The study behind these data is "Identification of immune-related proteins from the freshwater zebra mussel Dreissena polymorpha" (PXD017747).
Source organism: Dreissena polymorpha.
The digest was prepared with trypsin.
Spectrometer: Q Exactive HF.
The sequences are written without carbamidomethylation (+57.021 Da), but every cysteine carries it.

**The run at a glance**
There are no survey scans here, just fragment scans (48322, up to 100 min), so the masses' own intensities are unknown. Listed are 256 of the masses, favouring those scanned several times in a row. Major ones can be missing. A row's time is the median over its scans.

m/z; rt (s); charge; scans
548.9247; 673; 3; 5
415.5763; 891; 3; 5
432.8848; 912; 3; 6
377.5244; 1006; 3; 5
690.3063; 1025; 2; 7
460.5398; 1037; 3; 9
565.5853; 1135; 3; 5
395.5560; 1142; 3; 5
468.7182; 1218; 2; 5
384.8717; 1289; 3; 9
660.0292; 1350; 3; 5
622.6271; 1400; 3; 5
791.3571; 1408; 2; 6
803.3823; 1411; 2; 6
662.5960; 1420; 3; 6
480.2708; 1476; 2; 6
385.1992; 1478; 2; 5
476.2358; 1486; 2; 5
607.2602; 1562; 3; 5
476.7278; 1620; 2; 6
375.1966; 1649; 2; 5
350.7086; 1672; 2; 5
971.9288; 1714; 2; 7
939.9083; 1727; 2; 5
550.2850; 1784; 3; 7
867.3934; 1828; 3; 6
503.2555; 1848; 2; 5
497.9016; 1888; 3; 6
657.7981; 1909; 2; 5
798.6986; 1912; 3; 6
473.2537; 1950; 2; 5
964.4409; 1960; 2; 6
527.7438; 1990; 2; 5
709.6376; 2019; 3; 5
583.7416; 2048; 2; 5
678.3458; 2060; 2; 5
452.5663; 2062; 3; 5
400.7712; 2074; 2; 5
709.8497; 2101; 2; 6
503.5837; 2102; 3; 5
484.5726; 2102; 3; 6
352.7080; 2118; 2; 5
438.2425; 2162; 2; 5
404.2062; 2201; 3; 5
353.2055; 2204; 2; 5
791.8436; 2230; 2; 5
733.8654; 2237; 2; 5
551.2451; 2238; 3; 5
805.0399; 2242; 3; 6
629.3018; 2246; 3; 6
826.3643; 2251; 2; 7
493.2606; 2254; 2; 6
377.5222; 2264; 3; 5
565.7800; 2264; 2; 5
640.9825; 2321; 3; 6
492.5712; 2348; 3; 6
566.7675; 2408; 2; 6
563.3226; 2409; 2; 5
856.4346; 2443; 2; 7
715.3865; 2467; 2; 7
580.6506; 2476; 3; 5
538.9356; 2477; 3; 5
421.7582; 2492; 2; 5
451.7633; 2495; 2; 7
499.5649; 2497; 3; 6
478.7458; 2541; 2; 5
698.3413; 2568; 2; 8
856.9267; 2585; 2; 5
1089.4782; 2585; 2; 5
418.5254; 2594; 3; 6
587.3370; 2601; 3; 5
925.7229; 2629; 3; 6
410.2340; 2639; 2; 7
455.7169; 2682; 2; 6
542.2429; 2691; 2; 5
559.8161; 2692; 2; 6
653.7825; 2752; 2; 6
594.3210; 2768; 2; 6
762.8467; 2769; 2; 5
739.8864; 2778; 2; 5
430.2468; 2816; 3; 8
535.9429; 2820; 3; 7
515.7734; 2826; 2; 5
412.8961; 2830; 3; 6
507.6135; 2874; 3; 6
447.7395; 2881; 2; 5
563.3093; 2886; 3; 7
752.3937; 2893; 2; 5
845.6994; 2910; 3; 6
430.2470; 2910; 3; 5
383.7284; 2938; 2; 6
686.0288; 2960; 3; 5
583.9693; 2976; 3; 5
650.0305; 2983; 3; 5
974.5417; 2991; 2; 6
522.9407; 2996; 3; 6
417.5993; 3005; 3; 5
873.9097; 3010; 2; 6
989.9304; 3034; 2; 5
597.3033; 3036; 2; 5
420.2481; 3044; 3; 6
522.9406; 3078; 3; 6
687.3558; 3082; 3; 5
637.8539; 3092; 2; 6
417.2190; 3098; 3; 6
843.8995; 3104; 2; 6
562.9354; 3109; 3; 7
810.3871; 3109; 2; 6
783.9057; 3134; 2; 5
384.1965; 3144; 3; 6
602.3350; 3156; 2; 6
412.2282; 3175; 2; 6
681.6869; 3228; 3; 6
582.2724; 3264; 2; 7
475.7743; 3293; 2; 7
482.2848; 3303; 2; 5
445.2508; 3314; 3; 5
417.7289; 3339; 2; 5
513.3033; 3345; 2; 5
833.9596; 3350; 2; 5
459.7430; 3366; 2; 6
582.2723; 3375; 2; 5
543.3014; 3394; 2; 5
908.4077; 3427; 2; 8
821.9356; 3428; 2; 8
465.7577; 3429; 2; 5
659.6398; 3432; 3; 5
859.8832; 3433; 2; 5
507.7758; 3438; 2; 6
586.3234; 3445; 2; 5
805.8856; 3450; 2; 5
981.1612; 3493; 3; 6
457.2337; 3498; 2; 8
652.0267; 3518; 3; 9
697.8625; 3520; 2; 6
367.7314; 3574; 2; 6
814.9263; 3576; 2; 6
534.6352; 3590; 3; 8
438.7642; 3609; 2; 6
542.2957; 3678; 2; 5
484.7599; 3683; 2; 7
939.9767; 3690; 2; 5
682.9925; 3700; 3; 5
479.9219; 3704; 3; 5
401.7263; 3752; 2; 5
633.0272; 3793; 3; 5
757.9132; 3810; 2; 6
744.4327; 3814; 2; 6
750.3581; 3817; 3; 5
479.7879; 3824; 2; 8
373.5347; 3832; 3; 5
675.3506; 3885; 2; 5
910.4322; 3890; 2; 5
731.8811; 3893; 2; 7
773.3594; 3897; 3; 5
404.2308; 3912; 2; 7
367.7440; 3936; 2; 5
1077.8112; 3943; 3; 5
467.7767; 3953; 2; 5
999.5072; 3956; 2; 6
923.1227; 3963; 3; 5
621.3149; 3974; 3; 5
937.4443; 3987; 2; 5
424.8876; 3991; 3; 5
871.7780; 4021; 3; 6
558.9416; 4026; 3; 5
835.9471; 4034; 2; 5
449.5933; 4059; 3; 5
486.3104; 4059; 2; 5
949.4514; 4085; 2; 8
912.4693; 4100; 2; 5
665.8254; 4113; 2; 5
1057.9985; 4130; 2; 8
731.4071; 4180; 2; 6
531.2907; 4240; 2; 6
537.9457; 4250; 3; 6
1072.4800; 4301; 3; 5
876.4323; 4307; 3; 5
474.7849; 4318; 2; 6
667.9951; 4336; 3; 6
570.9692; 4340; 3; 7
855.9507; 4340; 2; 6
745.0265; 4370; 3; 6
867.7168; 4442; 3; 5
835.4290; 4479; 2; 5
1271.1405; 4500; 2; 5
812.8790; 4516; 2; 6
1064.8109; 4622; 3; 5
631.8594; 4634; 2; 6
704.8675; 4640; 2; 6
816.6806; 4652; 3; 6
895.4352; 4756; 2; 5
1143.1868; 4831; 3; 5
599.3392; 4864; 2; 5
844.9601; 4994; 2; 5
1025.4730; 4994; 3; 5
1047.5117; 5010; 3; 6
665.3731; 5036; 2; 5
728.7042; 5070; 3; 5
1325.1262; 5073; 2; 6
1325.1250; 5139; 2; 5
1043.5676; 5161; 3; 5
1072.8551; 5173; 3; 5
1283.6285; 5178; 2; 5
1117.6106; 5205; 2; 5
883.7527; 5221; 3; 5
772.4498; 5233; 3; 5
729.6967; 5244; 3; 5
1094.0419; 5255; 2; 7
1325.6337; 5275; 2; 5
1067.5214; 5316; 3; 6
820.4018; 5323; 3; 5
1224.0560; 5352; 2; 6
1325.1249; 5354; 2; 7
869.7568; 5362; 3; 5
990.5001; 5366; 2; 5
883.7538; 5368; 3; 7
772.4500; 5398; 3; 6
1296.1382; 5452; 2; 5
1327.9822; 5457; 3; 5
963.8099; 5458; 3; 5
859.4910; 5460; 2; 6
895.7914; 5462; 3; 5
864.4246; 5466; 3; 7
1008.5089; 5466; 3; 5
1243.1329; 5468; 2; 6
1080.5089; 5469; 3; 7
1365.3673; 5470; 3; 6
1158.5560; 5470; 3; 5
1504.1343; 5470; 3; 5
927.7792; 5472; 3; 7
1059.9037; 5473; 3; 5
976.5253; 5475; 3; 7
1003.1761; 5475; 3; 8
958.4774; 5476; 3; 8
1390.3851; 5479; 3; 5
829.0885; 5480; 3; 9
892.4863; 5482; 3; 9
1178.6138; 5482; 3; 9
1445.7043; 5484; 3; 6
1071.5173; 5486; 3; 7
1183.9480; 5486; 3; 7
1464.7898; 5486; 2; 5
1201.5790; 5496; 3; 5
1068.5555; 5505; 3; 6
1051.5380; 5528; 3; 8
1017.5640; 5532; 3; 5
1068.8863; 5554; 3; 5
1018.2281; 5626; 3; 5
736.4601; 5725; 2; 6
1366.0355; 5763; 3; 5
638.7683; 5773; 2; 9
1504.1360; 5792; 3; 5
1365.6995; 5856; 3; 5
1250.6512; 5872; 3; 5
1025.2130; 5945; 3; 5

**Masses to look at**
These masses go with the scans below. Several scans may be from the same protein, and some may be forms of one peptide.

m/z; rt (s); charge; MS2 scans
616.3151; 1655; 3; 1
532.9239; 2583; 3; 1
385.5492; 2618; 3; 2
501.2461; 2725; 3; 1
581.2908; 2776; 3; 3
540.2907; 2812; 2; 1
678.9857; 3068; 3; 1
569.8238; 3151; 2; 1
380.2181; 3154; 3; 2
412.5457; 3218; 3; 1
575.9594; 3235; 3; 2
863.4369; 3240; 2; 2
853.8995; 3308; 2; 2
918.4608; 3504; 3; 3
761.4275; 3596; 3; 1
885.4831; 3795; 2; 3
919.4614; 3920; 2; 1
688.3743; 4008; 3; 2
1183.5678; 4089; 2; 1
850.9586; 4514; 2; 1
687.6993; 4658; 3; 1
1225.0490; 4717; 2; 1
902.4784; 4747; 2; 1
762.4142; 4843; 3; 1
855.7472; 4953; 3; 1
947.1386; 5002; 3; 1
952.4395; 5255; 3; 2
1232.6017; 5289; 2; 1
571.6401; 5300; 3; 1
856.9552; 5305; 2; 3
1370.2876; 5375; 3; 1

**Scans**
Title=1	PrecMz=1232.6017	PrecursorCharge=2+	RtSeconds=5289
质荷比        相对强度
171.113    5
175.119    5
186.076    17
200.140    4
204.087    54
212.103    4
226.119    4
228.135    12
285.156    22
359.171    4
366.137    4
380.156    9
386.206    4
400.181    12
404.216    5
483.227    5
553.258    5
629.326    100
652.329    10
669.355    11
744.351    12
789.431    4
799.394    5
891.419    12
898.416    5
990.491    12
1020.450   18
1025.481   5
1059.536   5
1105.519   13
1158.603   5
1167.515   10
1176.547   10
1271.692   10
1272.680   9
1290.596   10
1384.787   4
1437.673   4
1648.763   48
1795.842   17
Leading candidate: GINLGDVFPNFNADVFDPQEGAK
Chance of being right: 90%
Other candidates: -
Peak labels: 171.113 = b(2); 200.140 = y(2)-H2O; 212.103 = int(PN); 226.119 = int(PQ); 228.135 = int(IN); 285.156 = b(3); 359.171 = int(FPN); 386.206 = y(4)-H2O; 400.181 = int(NLGD); 404.216 = y(4); 553.258 = b(6)-NH3; 629.326 = y(6); 652.329 = b(7)-NH3; 669.355 = b(7); 744.351 = y(7); 799.394 = b(8)-NH3; 891.419 = y(8); 898.416 = y(16)++; 990.491 = y(9); 1025.481 = y(19)-NH3++; 1105.519 = y(10); 1176.547 = y(11); 1290.596 = y(12); 1437.673 = y(13); 1648.763 = y(15); 1795.842 = y(16)

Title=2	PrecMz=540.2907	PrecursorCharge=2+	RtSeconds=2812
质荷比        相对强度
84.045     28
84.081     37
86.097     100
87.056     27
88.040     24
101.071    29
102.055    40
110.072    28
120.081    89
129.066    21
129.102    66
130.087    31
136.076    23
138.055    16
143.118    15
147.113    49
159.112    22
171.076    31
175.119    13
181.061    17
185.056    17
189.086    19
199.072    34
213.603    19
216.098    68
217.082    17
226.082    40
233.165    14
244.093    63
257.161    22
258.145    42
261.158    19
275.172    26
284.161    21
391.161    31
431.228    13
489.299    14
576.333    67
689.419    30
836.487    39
Leading candidate: NEFISTIQK
Chance of being right: 99%
Other candidates: -
Peak labels: 84.045 = immonium E-H2O; 84.081 = immonium K-NH3; 86.097 = immonium L/I; 87.056 = a(1); 101.071 = immonium Q; 102.055 = immonium E; 120.081 = immonium F; 129.102 = y(1)-H2O; 130.087 = y(1)-NH3; 147.113 = y(1); 171.076 = int(ST-H2O); 189.086 = int(ST); 216.098 = a(2); 226.082 = b(2)-H2O; 233.165 = int(FI-CO); 244.093 = b(2); 257.161 = y(2)-H2O; 258.145 = y(2)-NH3; 261.158 = int(FI); 275.172 = y(2); 391.161 = b(3); 489.299 = y(4); 576.333 = y(5); 689.419 = y(6); 836.487 = y(7)

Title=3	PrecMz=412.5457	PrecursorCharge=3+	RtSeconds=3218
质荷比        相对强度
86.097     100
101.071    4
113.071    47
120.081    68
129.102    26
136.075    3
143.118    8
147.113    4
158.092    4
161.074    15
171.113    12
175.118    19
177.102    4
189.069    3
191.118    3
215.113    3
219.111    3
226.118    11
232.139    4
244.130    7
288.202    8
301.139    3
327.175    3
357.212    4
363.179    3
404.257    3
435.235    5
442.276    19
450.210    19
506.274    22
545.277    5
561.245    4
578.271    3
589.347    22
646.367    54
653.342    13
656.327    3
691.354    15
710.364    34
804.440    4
Leading candidate: GMDKILQSMGR
Chance of being right: 99%
Other candidates: -
Peak labels: 86.097 = immonium L/I; 101.071 = immonium Q; 158.092 = y(1)-NH3; 161.074 = a(2); 175.118 = y(1); 189.069 = b(2); 215.113 = y(2)-NH3; 232.139 = y(2); 357.212 = int(DKI); 363.179 = y(3); 450.210 = y(4); 545.277 = b(5); 561.245 = y(5)-NH3; 578.271 = y(5); 691.354 = y(6); 804.440 = y(7)
Probably co-isolated: LGFAM(+15.99)LR (2+, m/z 412.23): 171.113 = b(2); 288.202 = y(2); 435.235 = y(3); 506.274 = y(4); 653.342 = y(5); 710.364 = y(6)

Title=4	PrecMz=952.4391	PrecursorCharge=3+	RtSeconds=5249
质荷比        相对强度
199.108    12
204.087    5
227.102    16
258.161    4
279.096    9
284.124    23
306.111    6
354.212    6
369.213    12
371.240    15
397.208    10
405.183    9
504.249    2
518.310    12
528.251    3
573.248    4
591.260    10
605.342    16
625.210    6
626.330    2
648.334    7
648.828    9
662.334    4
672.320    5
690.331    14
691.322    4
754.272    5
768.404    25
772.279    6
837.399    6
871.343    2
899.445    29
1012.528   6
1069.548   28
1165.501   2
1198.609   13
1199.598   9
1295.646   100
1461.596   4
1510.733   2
Leading candidate: WVSM(+15.99)AVFSDGSYDVPEGLMYSFPVR
Chance of being right: 99%
Other candidates: -
Peak labels: 199.108 = int(PE-CO); 227.102 = int(PE); 258.161 = a(2); 279.096 = int(YD); 284.124 = int(PEG); 306.111 = int(SM(+15.99)A); 354.212 = y(3)-NH3; 371.240 = y(3); 397.208 = int(PEGL); 405.183 = int(VSM(+15.99)A); 518.310 = y(4); 528.251 = int(PEGLM); 573.248 = b(5)-H2O; 591.260 = b(5); 605.342 = y(5); 626.330 = b(6)-CH4SO; 648.334 = y(11)++; 662.334 = a(6); 672.320 = b(6)-H2O; 690.331 = b(6); 768.404 = y(6); 837.399 = b(7); 899.445 = y(7); 1012.528 = y(8); 1069.548 = y(9); 1165.501 = b(11)-H2O; 1295.646 = y(11); 1461.596 = b(13)

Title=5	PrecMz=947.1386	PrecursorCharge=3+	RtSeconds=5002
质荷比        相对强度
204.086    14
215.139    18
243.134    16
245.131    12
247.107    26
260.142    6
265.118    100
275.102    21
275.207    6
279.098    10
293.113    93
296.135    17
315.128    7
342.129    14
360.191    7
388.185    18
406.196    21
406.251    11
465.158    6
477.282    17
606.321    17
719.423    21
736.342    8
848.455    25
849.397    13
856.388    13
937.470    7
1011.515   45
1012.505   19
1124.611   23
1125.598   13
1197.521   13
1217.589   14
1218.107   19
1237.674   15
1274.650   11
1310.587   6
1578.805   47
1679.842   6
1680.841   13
Leading candidate: EYIFDQAVGHTPEDILYEIEAMKK
Chance of being right: 99%
Other candidates: -
Peak labels: 215.139 = int(EI-CO); 243.134 = int(EI); 260.142 = int(MK); 265.118 = a(2); 275.102 = b(2)-H2O; 275.207 = y(2); 293.113 = b(2); 296.135 = int(GHT); 315.128 = int(DQA); 342.129 = int(PED); 388.185 = b(3)-H2O; 406.196 = b(3); 406.251 = y(3); 477.282 = y(4); 606.321 = y(5); 719.423 = y(6); 848.455 = y(7); 849.397 = b(15)-H2O++; 937.470 = y(16)++; 1011.515 = y(8); 1124.611 = y(9); 1217.589 = b(21)++; 1237.674 = y(10); 1578.805 = y(13); 1679.842 = y(14)

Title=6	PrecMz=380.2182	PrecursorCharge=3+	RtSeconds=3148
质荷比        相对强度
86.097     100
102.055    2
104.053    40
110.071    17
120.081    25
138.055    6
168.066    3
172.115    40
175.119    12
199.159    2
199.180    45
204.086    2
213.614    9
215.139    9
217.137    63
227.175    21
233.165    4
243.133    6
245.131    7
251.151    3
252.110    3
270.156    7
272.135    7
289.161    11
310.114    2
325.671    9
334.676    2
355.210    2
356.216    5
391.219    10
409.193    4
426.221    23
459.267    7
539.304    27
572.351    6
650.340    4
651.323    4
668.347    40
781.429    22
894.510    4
Leading candidate: MILLEIHNR
Chance of being right: 99%
Other candidates: -
Peak labels: 86.097 = immonium L/I; 102.055 = immonium E; 104.053 = immonium M; 110.071 = immonium H; 175.119 = y(1); 199.180 = int(IL-CO); 213.614 = y(3)++; 215.139 = int(LE-CO); 217.137 = a(2); 227.175 = int(IL); 243.133 = int(LE); 245.131 = b(2); 251.151 = int(IH); 252.110 = int(HN); 270.156 = y(4)++; 272.135 = y(2)-NH3; 289.161 = y(2); 325.671 = y(5)-H2O++; 334.676 = y(5)++; 356.216 = int(LLE); 391.219 = y(6)++; 409.193 = y(3)-NH3; 426.221 = y(3); 539.304 = y(4); 650.340 = y(5)-H2O; 651.323 = y(5)-NH3; 668.347 = y(5); 781.429 = y(6); 894.510 = y(7)

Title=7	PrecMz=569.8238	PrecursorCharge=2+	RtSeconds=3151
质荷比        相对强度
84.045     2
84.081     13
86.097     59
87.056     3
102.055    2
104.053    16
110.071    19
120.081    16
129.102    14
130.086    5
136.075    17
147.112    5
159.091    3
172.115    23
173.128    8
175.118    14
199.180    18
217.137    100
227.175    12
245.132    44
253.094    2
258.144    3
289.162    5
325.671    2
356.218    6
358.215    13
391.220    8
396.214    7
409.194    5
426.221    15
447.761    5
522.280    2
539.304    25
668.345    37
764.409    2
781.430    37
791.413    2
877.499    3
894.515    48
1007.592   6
Same neutral mass as scan 6, in a different charge state and at about the same time. The peaks in common include scan 6's y(1), y(2), y(3), y(4), y(5), y(6), y(6)++ and y(7).
Leading candidate: MILLEIHNR
Chance of being right: 99%
Other candidates: -
Peak labels: 84.045 = immonium E-H2O; 86.097 = immonium L/I; 87.056 = immonium N; 102.055 = immonium E; 104.053 = immonium M; 110.071 = immonium H; 175.118 = y(1); 199.180 = int(IL-CO); 217.137 = a(2); 227.175 = int(IL); 245.132 = b(2); 289.162 = y(2); 325.671 = y(5)-H2O++; 356.218 = int(LLE); 358.215 = b(3); 391.220 = y(6)++; 409.194 = y(3)-NH3; 426.221 = y(3); 447.761 = y(7)++; 522.280 = y(4)-NH3; 539.304 = y(4); 668.345 = y(5); 764.409 = y(6)-NH3; 781.430 = y(6); 894.515 = y(7); 1007.592 = y(8)

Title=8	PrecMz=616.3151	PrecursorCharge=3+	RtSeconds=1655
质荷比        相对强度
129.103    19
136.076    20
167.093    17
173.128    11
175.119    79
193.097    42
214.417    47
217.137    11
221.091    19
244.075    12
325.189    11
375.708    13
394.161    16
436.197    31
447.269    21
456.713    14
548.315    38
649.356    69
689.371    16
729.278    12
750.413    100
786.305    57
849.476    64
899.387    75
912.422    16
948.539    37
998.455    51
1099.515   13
Leading candidate: CTVCHAGIVVTTTSGKR
Chance of being right: 99%
Other candidates: -
Peak labels: 175.119 = y(1); 244.075 = b(2)-H2O; 325.189 = y(6)++; 375.708 = y(7)++; 447.269 = y(4); 548.315 = y(5); 649.356 = y(6); 729.278 = b(6); 750.413 = y(7); 786.305 = b(7); 849.476 = y(8); 899.387 = b(8); 948.539 = y(9); 998.455 = b(9)

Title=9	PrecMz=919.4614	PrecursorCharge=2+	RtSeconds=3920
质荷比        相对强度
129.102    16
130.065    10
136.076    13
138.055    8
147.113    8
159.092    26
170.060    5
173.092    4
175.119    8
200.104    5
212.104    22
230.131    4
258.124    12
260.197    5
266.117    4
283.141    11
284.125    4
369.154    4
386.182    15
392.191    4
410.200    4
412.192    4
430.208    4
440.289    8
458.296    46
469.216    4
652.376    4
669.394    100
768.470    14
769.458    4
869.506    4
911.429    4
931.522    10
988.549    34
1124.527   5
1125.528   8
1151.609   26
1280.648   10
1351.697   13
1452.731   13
Leading candidate: WAQTAEYGYVPNPTLK
Chance of being right: 99%
Other candidates: -
Peak labels: 129.102 = y(1)-H2O; 136.076 = immonium Y; 147.113 = y(1); 159.092 = immonium W; 173.092 = int(TA); 200.104 = int(AQ); 212.104 = int(PN); 230.131 = a(2); 258.124 = b(2); 260.197 = y(2); 369.154 = b(3)-NH3; 386.182 = b(3); 440.289 = y(4)-H2O; 458.296 = y(4); 469.216 = b(4)-H2O; 669.394 = y(6); 768.470 = y(7); 931.522 = y(8); 988.549 = y(9); 1151.609 = y(10); 1280.648 = y(11); 1351.697 = y(12); 1452.731 = y(13)

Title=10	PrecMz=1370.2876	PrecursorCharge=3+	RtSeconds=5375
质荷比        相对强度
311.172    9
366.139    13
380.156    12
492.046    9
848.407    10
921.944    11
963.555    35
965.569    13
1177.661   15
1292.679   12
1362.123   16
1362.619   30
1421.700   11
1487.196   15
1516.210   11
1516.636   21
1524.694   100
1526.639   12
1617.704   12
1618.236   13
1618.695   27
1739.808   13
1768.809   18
Leading candidate: unknown

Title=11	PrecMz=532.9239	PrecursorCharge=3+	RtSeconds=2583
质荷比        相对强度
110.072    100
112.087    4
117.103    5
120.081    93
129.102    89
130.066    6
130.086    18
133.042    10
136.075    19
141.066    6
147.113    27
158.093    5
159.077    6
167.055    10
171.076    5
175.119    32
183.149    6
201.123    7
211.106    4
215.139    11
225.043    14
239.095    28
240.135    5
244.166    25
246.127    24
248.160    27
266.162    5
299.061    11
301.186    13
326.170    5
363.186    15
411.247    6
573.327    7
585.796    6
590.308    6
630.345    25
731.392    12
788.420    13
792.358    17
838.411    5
Leading candidate: MKEDGTFGTGPLDTK
Chance of being right: 99%
Other candidates: -
Peak labels: 120.081 = immonium F; 129.102 = y(1)-H2O; 130.086 = y(1)-NH3; 147.113 = y(1); 248.160 = y(2); 326.170 = int(PLD); 363.186 = y(3); 573.327 = y(5); 630.345 = y(6); 731.392 = y(7); 788.420 = y(8)

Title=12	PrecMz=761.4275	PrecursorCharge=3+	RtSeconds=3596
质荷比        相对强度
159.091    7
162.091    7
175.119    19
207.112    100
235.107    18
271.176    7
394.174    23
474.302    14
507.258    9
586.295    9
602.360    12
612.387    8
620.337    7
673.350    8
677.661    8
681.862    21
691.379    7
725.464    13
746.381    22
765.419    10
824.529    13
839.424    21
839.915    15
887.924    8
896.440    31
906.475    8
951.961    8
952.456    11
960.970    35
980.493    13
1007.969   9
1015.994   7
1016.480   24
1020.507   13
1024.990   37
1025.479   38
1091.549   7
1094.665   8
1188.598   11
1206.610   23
Leading candidate: K(+43.01)NVKVIVVGNPANTNALICSK
Chance of being right: 65%
Other candidates: KNVK(+43.01)VIVVGNPANTNALICSK, probability 20%; anything else, probability 15%
The peaks do not settle the modification site.
Peak labels for the first candidate: 394.174 = y(3); 507.258 = y(4); 586.295 = y(11)-NH3++; 612.387 = b(5); 620.337 = y(5); 691.379 = y(6); 725.464 = b(6); 824.529 = b(7); 906.475 = y(8); 1020.507 = y(9); 1091.549 = y(10); 1094.665 = b(10); 1188.598 = y(11)

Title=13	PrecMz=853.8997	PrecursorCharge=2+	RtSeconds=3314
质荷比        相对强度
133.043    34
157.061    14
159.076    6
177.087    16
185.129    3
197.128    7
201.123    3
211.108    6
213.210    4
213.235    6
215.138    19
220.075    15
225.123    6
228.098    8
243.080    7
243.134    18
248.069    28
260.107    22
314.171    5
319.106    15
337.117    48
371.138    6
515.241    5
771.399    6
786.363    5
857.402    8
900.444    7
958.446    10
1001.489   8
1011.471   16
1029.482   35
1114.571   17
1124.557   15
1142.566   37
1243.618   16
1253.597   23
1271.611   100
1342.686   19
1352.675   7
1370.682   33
Leading candidate: ELEEERATALEVCSA
Chance of being right: 99%
Other candidates: -
Peak labels: 133.043 = immonium C(cam); 159.076 = y(2)-H2O; 177.087 = y(2); 185.129 = int(AL); 215.138 = a(2); 220.075 = int(CS-CO); 225.123 = b(2)-H2O; 243.134 = b(2); 248.069 = int(CS); 260.107 = int(VC); 314.171 = int(ALE); 319.106 = y(3)-H2O; 337.117 = y(3); 515.241 = b(9)++; 786.363 = b(6); 857.402 = b(7); 958.446 = b(8); 1001.489 = a(9); 1011.471 = b(9)-H2O; 1029.482 = b(9); 1114.571 = a(10); 1124.557 = b(10)-H2O; 1142.566 = b(10); 1243.618 = a(11); 1253.597 = b(11)-H2O; 1271.611 = b(11); 1342.686 = a(12); 1352.675 = b(12)-H2O; 1370.682 = b(12)

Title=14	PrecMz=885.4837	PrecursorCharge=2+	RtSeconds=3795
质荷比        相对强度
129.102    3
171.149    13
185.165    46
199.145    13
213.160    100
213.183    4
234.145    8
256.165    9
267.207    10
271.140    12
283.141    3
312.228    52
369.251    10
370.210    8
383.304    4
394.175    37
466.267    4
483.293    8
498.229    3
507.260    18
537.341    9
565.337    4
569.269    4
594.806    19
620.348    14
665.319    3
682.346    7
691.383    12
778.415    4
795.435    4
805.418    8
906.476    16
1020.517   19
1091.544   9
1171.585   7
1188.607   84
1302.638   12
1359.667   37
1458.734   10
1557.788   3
Leading candidate: VIVVGNPANTNALICSK
Chance of being right: 99%
Other candidates: -
Peak labels: 129.102 = y(1)-H2O; 171.149 = int(VV-CO); 185.165 = a(2); 199.145 = int(VV); 213.160 = b(2); 234.145 = y(2); 256.165 = int(VVG); 271.140 = int(VGN); 283.141 = int(NPA); 312.228 = b(3); 369.251 = int(IVVG); 370.210 = int(VVGN); 394.175 = y(3); 498.229 = int(PANTN); 507.260 = y(4); 565.337 = b(6)-NH3; 569.269 = int(PANTNA); 594.806 = y(11)++; 620.348 = y(5); 691.383 = y(6); 805.418 = y(7); 906.476 = y(8); 1020.517 = y(9); 1091.544 = y(10); 1171.585 = y(11)-NH3; 1188.607 = y(11); 1302.638 = y(12); 1359.667 = y(13); 1458.734 = y(14); 1557.788 = y(15)

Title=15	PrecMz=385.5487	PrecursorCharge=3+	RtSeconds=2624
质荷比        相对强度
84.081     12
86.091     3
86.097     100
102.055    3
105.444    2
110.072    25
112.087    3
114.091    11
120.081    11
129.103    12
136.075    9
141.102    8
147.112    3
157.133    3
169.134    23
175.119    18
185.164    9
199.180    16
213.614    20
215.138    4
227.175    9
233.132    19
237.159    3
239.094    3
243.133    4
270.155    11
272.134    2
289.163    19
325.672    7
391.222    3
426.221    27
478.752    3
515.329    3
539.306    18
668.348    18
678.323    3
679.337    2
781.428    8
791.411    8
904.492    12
Against scan 7, the neutral mass is about 15.99 Da heavier. Shared peaks include scan 7's y(1), y(2), y(3), y(4), y(5), y(6) and y(6)++.
Leading candidate: M(+15.99)ILLEIHNR
Chance of being right: 99%
Other candidates: -
Peak labels: 86.097 = immonium L/I; 102.055 = immonium E; 110.072 = immonium H; 112.087 = immonium R-NH3; 175.119 = y(1); 199.180 = int(IL-CO); 213.614 = y(3)++; 215.138 = int(LE-CO); 227.175 = int(IL); 233.132 = a(2); 243.133 = int(LE); 270.155 = y(4)++; 272.134 = y(2)-NH3; 289.163 = y(2); 325.672 = y(5)-H2O++; 391.222 = y(6)++; 426.221 = y(3); 539.306 = y(4); 668.348 = y(5); 781.428 = y(6)

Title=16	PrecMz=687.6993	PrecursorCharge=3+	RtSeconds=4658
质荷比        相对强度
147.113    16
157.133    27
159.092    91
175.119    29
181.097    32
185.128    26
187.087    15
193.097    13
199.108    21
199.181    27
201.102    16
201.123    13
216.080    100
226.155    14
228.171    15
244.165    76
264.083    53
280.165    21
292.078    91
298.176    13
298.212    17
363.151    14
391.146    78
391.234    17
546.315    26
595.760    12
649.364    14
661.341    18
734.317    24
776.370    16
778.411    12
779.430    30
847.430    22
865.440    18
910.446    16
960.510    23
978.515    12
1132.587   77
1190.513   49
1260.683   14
Leading candidate: CMVLPTVKPEEVSSLFPK
Chance of being right: 90%
Other candidates: -
Peak labels: 147.113 = y(1); 226.155 = y(2)-H2O; 244.165 = y(2); 264.083 = a(2); 280.165 = int(PTV-H2O); 292.078 = b(2); 298.176 = int(PTV); 363.151 = a(3); 391.146 = b(3); 391.234 = y(3); 779.430 = y(14)++; 1132.587 = y(10); 1260.683 = y(11)

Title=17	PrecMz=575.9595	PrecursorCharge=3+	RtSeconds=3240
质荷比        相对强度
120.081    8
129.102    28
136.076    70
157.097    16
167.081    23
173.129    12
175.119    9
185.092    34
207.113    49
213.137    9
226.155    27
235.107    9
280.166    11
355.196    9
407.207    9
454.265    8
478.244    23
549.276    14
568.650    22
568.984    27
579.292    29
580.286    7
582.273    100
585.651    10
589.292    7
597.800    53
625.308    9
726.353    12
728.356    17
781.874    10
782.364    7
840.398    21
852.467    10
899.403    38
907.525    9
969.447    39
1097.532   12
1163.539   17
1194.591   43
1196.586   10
Leading candidate: YAPSIPKENFTAMTR
Chance of being right: 99%
Other candidates: -
Peak labels: 120.081 = immonium F; 136.076 = immonium Y; 157.097 = int(PS-CO); 167.081 = int(PS-H2O); 175.119 = y(1); 185.092 = int(PS); 207.113 = a(2); 226.155 = int(PK); 235.107 = b(2); 355.196 = int(PKE); 407.207 = y(3); 478.244 = y(4); 549.276 = y(9)++; 579.292 = y(5); 589.292 = y(10)-NH3++; 597.800 = y(10)++; 726.353 = y(6); 840.398 = y(7); 969.447 = y(8); 1097.532 = y(9); 1194.591 = y(10)

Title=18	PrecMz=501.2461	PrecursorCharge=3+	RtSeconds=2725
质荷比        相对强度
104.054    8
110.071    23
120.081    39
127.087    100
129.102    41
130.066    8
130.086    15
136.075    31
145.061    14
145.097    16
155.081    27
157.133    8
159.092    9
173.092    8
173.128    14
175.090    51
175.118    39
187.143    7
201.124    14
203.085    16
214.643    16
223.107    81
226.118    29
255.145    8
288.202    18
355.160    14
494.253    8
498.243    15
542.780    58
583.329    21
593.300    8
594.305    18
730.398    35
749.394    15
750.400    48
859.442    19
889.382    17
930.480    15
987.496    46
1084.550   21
Leading candidate: AMSGAPGAEFSHALR
Chance of being right: 99%
Other candidates: -
Peak labels: 104.054 = immonium M; 110.071 = immonium H; 120.081 = immonium F; 127.087 = int(PG-CO); 145.061 = int(SG); 155.081 = int(PG); 175.090 = a(2); 175.118 = y(1); 203.085 = b(2); 226.118 = int(GAP); 288.202 = y(2); 355.160 = int(PGAE); 494.253 = y(9)++; 542.780 = y(10)++; 583.329 = y(5); 730.398 = y(6); 859.442 = y(7); 930.480 = y(8); 987.496 = y(9); 1084.550 = y(10)

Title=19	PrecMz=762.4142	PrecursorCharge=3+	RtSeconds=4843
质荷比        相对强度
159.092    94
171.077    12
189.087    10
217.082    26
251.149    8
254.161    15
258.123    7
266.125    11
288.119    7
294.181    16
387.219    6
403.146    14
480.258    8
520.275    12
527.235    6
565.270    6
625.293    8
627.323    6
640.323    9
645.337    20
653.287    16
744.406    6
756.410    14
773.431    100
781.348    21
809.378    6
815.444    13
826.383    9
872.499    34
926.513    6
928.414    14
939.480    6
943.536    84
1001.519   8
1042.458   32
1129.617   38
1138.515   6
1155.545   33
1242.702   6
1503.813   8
Leading candidate: not identified

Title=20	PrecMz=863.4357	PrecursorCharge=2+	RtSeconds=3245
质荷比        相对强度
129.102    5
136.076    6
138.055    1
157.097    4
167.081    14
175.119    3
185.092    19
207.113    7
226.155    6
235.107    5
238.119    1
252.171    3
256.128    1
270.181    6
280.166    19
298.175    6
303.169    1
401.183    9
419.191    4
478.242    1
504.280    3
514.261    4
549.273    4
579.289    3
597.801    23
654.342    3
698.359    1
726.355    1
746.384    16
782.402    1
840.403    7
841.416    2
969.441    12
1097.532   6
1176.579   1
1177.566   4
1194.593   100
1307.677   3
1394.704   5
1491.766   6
The same neutral mass as scan 17, in a different charge state and at about the same time. Recurring here: scan 17's y(5), y(6), y(7), y(8), y(9), y(9)++, y(10) and y(10)++.
Leading candidate: YAPSIPKENFTAMTR
Chance of being right: 99%
Other candidates: -
Peak labels: 136.076 = immonium Y; 157.097 = int(PS-CO); 167.081 = int(PS-H2O); 175.119 = y(1); 185.092 = int(PS); 207.113 = a(2); 226.155 = int(PK); 235.107 = b(2); 238.119 = int(APS-H2O); 256.128 = int(APS); 280.166 = int(PSI-H2O); 298.175 = int(PSI); 401.183 = b(4)-H2O; 419.191 = b(4); 478.242 = y(4); 514.261 = b(5)-H2O; 549.273 = y(9)++; 579.289 = y(5); 597.801 = y(10)++; 654.342 = y(11)++; 726.355 = y(6); 746.384 = y(13)++; 840.403 = y(7); 969.441 = y(8); 1097.532 = y(9); 1176.579 = y(10)-H2O; 1177.566 = y(10)-NH3; 1194.593 = y(10); 1307.677 = y(11); 1394.704 = y(12); 1491.766 = y(13)

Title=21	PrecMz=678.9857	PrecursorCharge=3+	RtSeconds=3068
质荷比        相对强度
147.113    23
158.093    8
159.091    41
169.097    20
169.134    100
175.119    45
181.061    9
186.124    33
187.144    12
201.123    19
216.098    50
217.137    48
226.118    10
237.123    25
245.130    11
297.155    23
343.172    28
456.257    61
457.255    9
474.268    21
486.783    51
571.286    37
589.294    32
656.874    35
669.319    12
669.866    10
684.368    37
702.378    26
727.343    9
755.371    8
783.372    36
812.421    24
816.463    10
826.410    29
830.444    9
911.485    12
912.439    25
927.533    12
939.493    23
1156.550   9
Leading candidate: no confident match

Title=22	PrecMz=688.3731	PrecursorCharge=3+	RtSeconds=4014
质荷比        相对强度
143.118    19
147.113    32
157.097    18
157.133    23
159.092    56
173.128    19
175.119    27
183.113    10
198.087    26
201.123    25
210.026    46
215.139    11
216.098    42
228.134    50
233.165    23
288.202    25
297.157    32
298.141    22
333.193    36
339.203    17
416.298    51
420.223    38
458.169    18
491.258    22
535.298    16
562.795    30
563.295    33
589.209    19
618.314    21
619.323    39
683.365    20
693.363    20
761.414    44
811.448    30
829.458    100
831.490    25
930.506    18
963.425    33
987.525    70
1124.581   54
Leading candidate: GGINTVGVLQHGTPLGAASWK
Chance of being right: 99%
Other candidates: -
Peak labels: 147.113 = y(1); 157.097 = int(VG); 159.092 = immonium W; 173.128 = int(TV-CO); 183.113 = int(TV-H2O); 198.087 = int(NT-H2O); 201.123 = int(TV); 216.098 = int(NT); 228.134 = b(3); 333.193 = y(2); 339.203 = int(PLGA); 420.223 = y(3); 491.258 = y(4); 562.795 = y(11)++; 563.295 = y(11)++ M+1; 618.314 = y(12)-NH3++; 619.323 = y(6); 683.365 = y(13)++; 761.414 = y(15)++; 811.448 = y(8)-H2O; 829.458 = y(8); 930.506 = y(9); 987.525 = y(10); 1124.581 = y(11)

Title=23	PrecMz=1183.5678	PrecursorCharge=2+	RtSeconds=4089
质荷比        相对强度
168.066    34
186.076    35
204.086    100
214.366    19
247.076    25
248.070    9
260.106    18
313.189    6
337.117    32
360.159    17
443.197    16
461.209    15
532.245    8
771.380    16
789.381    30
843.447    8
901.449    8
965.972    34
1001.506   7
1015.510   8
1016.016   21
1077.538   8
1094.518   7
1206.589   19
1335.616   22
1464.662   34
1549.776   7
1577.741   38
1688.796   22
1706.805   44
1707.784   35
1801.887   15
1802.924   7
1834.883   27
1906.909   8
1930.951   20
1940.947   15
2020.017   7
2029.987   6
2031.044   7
Relative to scan 13, the neutral mass is about 659.34 Da heavier. The peaks in common include scan 13's y(3). Moved by the same mass: scan 13's b(9) to 1688.796 (b(15) here), b(10) to 1801.887 (b(16) here), b(11) to 1930.951 (b(17) here), b(12) to 2029.987 (b(18) here).
Leading candidate: MDLTAKELEEERATALEVCSA
Chance of being right: 99%
Other candidates: -
Peak labels: 247.076 = b(2); 248.070 = int(CS); 260.106 = int(VC); 337.117 = y(3); 360.159 = b(3); 443.197 = b(4)-H2O; 461.209 = b(4); 532.245 = b(5); 771.380 = b(7)-H2O; 789.381 = b(7); 901.449 = b(16)++; 965.972 = b(17)++; 1015.510 = b(18)++; 1077.538 = y(10); 1206.589 = y(11); 1335.616 = y(12); 1464.662 = y(13); 1577.741 = y(14); 1688.796 = b(15); 1706.805 = y(15); 1801.887 = b(16); 1834.883 = y(16); 1930.951 = b(17); 2029.987 = b(18)

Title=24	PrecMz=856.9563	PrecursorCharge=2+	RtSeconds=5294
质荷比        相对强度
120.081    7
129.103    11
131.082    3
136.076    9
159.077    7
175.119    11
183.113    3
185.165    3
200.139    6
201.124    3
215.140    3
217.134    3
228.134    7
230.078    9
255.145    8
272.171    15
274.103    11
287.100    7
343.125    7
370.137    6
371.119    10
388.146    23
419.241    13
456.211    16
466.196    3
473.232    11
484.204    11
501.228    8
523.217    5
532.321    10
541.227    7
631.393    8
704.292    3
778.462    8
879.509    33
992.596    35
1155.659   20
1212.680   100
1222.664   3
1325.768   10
Leading candidate: TGDNIGYITFVLFPR
Chance of being right: 99%
Other candidates: -
Peak labels: 120.081 = immonium F; 131.082 = a(2); 136.076 = immonium Y; 159.077 = b(2); 175.119 = y(1); 200.139 = int(NI-CO); 215.140 = int(IT); 228.134 = int(NI); 230.078 = int(DN); 255.145 = y(2)-NH3; 272.171 = y(2); 274.103 = b(3); 287.100 = int(GDN); 370.137 = b(4)-H2O; 371.119 = b(4)-NH3; 388.146 = b(4); 419.241 = y(3); 484.204 = b(5)-NH3; 501.228 = b(5); 532.321 = y(4); 541.227 = b(6)-NH3; 631.393 = y(5); 704.292 = b(7)-NH3; 778.462 = y(6); 879.509 = y(7); 992.596 = y(8); 1155.659 = y(9); 1212.680 = y(10); 1325.768 = y(11)

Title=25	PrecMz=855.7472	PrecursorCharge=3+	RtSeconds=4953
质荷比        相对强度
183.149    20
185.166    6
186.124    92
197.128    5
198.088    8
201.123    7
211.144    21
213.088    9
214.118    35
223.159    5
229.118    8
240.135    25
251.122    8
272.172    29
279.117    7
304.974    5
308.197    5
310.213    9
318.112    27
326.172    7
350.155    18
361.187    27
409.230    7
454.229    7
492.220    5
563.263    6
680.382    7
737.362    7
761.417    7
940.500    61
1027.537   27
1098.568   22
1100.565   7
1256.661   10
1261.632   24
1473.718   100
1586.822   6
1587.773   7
Leading candidate: NVFMAVAMDLPDYASPYGTIHPR
Chance of being right: 99%
Other candidates: -
Peak labels: 183.149 = int(LP-CO); 186.124 = a(2); 201.123 = int(DL-CO); 211.144 = int(LP); 213.088 = int(PD); 214.118 = b(2); 229.118 = int(DL); 251.122 = int(FM-CO); 272.172 = y(2); 279.117 = int(FM); 318.112 = int(AMD); 326.172 = int(DLP); 350.155 = int(FMA); 361.187 = b(3); 409.230 = y(3); 492.220 = b(4); 563.263 = b(5); 680.382 = y(6); 737.362 = y(13)++; 940.500 = y(8); 1027.537 = y(9); 1098.568 = y(10); 1261.632 = y(11); 1473.718 = y(13)

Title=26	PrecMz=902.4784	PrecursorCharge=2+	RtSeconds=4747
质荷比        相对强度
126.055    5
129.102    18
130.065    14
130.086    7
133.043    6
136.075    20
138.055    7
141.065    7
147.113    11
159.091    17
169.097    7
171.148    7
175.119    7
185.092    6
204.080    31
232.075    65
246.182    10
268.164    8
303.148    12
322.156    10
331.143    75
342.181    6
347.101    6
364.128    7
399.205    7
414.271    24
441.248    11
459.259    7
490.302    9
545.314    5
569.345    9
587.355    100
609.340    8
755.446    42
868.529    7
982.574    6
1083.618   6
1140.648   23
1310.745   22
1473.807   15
Leading candidate: CAVYGLGTNLPAPPFVK
Chance of being right: 99%
Other candidates: -
Peak labels: 129.102 = y(1)-H2O; 130.086 = y(1)-NH3; 133.043 = a(1); 136.075 = immonium Y; 147.113 = y(1); 169.097 = int(PA); 204.080 = a(2); 232.075 = b(2); 246.182 = y(2); 303.148 = a(3); 331.143 = b(3); 342.181 = int(PPF); 441.248 = int(PPFV); 490.302 = y(4); 587.355 = y(5); 609.340 = int(PAPPFV); 755.446 = y(7); 868.529 = y(8); 982.574 = y(9); 1083.618 = y(10); 1140.648 = y(11); 1310.745 = y(13); 1473.807 = y(14)

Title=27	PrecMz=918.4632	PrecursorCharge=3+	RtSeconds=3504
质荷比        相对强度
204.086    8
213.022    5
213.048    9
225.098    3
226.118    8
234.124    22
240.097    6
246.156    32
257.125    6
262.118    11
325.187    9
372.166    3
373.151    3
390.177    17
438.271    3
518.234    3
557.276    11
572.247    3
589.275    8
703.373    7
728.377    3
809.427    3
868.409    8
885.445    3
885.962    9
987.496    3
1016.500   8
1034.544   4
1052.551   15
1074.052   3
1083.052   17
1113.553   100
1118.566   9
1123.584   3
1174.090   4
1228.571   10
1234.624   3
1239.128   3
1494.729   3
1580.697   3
Leading candidate: NFQQAPQVLFSHKDPPSELAGTDAR
Chance of being right: 90%
Other candidates: -
Peak labels: 225.098 = int(SH); 226.118 = int(PQ); 234.124 = a(2); 246.156 = y(2); 257.125 = int(QQ); 262.118 = b(2); 325.187 = int(PQV); 372.166 = b(3)-H2O; 373.151 = b(3)-NH3; 390.177 = b(3); 438.271 = int(PQVL); 518.234 = b(4); 557.276 = y(11)++; 572.247 = b(5)-NH3; 589.275 = b(5); 703.373 = y(7); 1016.500 = y(10); 1083.052 = y(20)++; 1113.553 = y(11); 1118.566 = y(21)++; 1174.090 = y(22)-NH3++; 1228.571 = y(12)

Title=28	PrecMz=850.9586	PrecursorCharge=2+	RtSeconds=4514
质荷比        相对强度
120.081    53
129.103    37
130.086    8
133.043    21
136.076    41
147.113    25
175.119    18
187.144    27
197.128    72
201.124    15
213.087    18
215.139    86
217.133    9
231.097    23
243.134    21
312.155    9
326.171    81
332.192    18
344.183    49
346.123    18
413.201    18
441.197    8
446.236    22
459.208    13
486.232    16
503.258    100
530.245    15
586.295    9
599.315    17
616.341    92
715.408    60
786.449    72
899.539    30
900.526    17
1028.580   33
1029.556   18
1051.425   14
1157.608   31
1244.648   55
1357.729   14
Leading candidate: ITELSEELAVIGNNAK
Chance of being right: 99%
Other candidates: -
Peak labels: 129.103 = y(1)-H2O; 130.086 = y(1)-NH3; 147.113 = y(1); 187.144 = a(2); 197.128 = b(2)-H2O; 201.124 = y(2)-NH3; 213.087 = int(TE-H2O); 215.139 = b(2); 231.097 = int(TE); 243.134 = int(EL); 326.171 = b(3)-H2O; 332.192 = y(3); 344.183 = b(3); 346.123 = int(SEE); 446.236 = y(4); 459.208 = int(ELSE); 486.232 = y(5)-NH3; 503.258 = y(5); 599.315 = y(6)-NH3; 616.341 = y(6); 715.408 = y(7); 786.449 = y(8); 899.539 = y(9); 1028.580 = y(10); 1157.608 = y(11); 1244.648 = y(12); 1357.729 = y(13)

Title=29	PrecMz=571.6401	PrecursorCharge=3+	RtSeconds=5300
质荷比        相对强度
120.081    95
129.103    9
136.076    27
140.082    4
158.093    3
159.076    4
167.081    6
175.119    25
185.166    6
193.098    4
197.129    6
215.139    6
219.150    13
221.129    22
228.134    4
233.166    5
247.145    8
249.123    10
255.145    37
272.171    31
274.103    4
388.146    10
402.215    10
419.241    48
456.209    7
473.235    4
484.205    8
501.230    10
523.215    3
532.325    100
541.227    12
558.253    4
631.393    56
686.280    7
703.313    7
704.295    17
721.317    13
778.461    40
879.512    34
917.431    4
The same neutral mass as scan 24, in a different charge state and at about the same time. Shared peaks include that scan's b(5), y(1), y(2), y(3), y(4), y(5), y(6) and y(7).
Leading candidate: TGDNIGYITFVLFPR
Chance of being right: 99%
Other candidates: -
Peak labels: 120.081 = immonium F; 136.076 = immonium Y; 158.093 = y(1)-NH3; 159.076 = b(2); 175.119 = y(1); 197.129 = int(IT-H2O); 215.139 = int(IT); 219.150 = int(FV-CO); 221.129 = int(TF-CO); 228.134 = int(NI); 247.145 = int(FV); 249.123 = int(TF); 255.145 = y(2)-NH3; 272.171 = y(2); 274.103 = b(3); 388.146 = b(4); 402.215 = y(3)-NH3; 419.241 = y(3); 473.235 = a(5); 484.205 = b(5)-NH3; 501.230 = b(5); 532.325 = y(4); 541.227 = b(6)-NH3; 558.253 = b(6); 631.393 = y(5); 704.295 = b(7)-NH3; 721.317 = b(7); 778.461 = y(6); 879.512 = y(7); 917.431 = b(9)-H2O

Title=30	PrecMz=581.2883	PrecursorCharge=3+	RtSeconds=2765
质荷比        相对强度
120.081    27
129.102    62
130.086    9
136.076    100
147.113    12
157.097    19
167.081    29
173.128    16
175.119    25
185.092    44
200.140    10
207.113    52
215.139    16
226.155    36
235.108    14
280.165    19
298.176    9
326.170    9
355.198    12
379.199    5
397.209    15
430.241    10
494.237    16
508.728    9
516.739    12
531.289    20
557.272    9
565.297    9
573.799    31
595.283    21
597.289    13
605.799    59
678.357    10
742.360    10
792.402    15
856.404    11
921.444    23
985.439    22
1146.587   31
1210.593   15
Compared with scan 20, the neutral mass is about 15.99 Da heavier. The peaks in common include that scan's b(2) and y(1). Moved by the same mass, divided by the ion's charge: scan 20's y(4) to 494.237, y(5) to 595.283, y(7) to 856.404, y(8) to 985.439, y(9)++ to 557.272.
Leading candidate: YAPSIPKENFTAM(+15.99)TR
Chance of being right: 99%
Other candidates: -
Peak labels: 120.081 = immonium F; 136.076 = immonium Y; 157.097 = int(PS-CO); 167.081 = int(PS-H2O); 175.119 = y(1); 185.092 = int(PS); 207.113 = a(2); 226.155 = int(PK); 235.108 = b(2); 280.165 = int(PSI-H2O); 298.176 = int(PSI); 355.198 = int(PKE); 430.241 = y(4)-CH4SO; 494.237 = y(4); 531.289 = y(5)-CH4SO; 557.272 = y(9)++; 565.297 = b(10)-H2O++; 573.799 = y(10)-CH4SO++; 595.283 = y(5); 597.289 = y(10)-NH3++; 605.799 = y(10)++; 678.357 = y(6)-CH4SO; 742.360 = y(6); 792.402 = y(7)-CH4SO; 856.404 = y(7); 921.444 = y(8)-CH4SO; 985.439 = y(8); 1146.587 = y(10)-CH4SO; 1210.593 = y(10)

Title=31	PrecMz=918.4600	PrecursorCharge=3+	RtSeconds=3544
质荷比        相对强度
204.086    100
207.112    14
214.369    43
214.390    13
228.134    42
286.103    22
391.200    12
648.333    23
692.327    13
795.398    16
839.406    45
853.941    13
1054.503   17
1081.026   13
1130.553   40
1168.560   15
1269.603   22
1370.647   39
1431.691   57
Leading candidate: GVAYGQQNIDFKGPFPTHFSQTGQK isolated at M+1
Chance of being right: 85%
Other candidates: anything else, probability 15%
Peak labels: 228.134 = b(3); 391.200 = b(4); 648.333 = y(6); 795.398 = y(7); 853.941 = y(15)++; 1130.553 = y(10); 1431.691 = y(13)

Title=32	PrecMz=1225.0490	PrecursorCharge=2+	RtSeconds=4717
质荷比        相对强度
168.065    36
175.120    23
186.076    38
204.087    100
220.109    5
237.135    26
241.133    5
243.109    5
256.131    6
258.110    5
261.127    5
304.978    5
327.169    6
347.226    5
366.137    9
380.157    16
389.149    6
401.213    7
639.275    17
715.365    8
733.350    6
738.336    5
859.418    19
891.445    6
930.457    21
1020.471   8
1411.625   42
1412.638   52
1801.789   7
Leading candidate: SACVEVENFPYMESAFNAPER isolated at M+2
Chance of being right: 90%
Other candidates: -
Peak labels: 175.120 = y(1); 389.149 = int(CVE); 401.213 = y(3); 715.365 = y(6)-H2O; 733.350 = y(6); 891.445 = y(8); 1020.471 = y(9); 1411.625 = y(12); 1412.638 = y(12) M+1; 1801.789 = y(15)

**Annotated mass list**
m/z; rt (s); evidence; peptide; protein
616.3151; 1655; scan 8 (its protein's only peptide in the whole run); CTVCHAGIVVTTTSGKR; Uncharacterized protein (A0A9D4BI75) (rests on one peptide)
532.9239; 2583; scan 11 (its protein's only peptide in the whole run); MKEDGTFGTGPLDTK; a variant or close relative of Peptidase C2 calpain domain-containing protein (A0A9D4MR41) (rests on one peptide)
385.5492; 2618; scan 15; M(+15.99)ILLEIHNR; Arp2/3 complex 34 kDa subunit (A0A9D4C9Z3)
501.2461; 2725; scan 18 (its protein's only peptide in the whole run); AMSGAPGAEFSHALR; Elongation factor 1-beta (A0A9D4ERV9) (rests on one peptide)
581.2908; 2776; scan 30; YAPSIPKENFTAM(+15.99)TR; Malate dehydrogenase (A0A9D4KTC6)
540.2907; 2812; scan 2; NEFISTIQK; Malate dehydrogenase (A0A9D4KTC6)
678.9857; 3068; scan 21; unknown; -
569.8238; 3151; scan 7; MILLEIHNR; Arp2/3 complex 34 kDa subunit (A0A9D4C9Z3)
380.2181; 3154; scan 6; MILLEIHNR; Arp2/3 complex 34 kDa subunit (A0A9D4C9Z3)
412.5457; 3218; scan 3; GMDKILQSMGR; CCT-beta (A0A9D4CLM0)
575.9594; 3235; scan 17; YAPSIPKENFTAMTR; Malate dehydrogenase (A0A9D4KTC6)
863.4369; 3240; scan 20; YAPSIPKENFTAMTR; Malate dehydrogenase (A0A9D4KTC6)
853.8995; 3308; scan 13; ELEEERATALEVCSA; Malate dehydrogenase (A0A9D4KTC6)
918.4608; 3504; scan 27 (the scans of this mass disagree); NFQQAPQVLFSHKDPPSELAGTDAR; Arp2/3 complex 34 kDa subunit (A0A9D4C9Z3)
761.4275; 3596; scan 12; K(+43.01)NVKVIVVGNPANTNALICSK (site uncertain); Malate dehydrogenase (A0A9D4KTC6)
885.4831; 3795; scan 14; VIVVGNPANTNALICSK; Malate dehydrogenase (A0A9D4KTC6)
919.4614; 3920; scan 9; WAQTAEYGYVPNPTLK; Sialate O-acetylesterase domain-containing protein (A0A9D4S2M0)
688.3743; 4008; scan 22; GGINTVGVLQHGTPLGAASWK; Uncharacterized protein (A0A9D4HZQ6)
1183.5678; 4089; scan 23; MDLTAKELEEERATALEVCSA; Malate dehydrogenase (A0A9D4KTC6)
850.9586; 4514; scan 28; ITELSEELAVIGNNAK; Tropomyosin (A0A9D4QRY0)
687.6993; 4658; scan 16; CMVLPTVKPEEVSSLFPK; Thioredoxin domain-containing protein (A0A9D4F9Z3)
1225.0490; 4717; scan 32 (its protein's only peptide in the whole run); SACVEVENFPYMESAFNAPER isolated at M+2; Peptidase M14 domain-containing protein (A0A9D4REI5) (rests on one peptide)
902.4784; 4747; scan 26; CAVYGLGTNLPAPPFVK; Sialate O-acetylesterase domain-containing protein (A0A9D4S2M0)
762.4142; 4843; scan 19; unknown; -
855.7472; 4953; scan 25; NVFMAVAMDLPDYASPYGTIHPR; Sialate O-acetylesterase domain-containing protein (A0A9D4S2M0)
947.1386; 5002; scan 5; EYIFDQAVGHTPEDILYEIEAMKK; Uncharacterized protein (A0A9D4HZQ6)
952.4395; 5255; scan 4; WVSM(+15.99)AVFSDGSYDVPEGLMYSFPVR; Malate dehydrogenase (A0A9D4KTC6)
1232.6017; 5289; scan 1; GINLGDVFPNFNADVFDPQEGAK; Thioredoxin domain-containing protein (A0A9D4F9Z3)
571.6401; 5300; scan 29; TGDNIGYITFVLFPR; Arp2/3 complex 34 kDa subunit (A0A9D4C9Z3)
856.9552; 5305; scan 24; TGDNIGYITFVLFPR; Arp2/3 complex 34 kDa subunit (A0A9D4C9Z3)
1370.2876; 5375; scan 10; unknown; -

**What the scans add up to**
- Scans 1 and 16: 2 peptides of Thioredoxin domain-containing protein (DPMN_148507, A0A9D4F9Z3). These scans cover residues 2-24 and 188-205 of its 227 residues.
- Scans 2, 4, 12, 13, 14, 17, 20, 23 and 30: 7 peptides of Malate dehydrogenase (DPMN_087807, A0A9D4KTC6). These scans cover residues 122-157, 221-229, 266-290 and 313-333 of its 333 residues.
- Scans 5 and 22: 2 peptides of Uncharacterized protein (DPMN_045246, A0A9D4HZQ6). These scans cover residues 55-78 and 225-245 of its 247 residues.
- Scans 6, 7, 15, 24, 27 and 29: 3 peptides of Arp2/3 complex 34 kDa subunit (DPMN_062582, A0A9D4C9Z3). These scans cover residues 1-9 and 200-239 of its 308 residues.
- Scans 9, 25, 26 and 31: 4 peptides of Sialate O-acetylesterase domain-containing protein (DPMN_012317, A0A9D4S2M0). These scans cover residues 321-359, 374-398 and 479-495 of its 500 residues.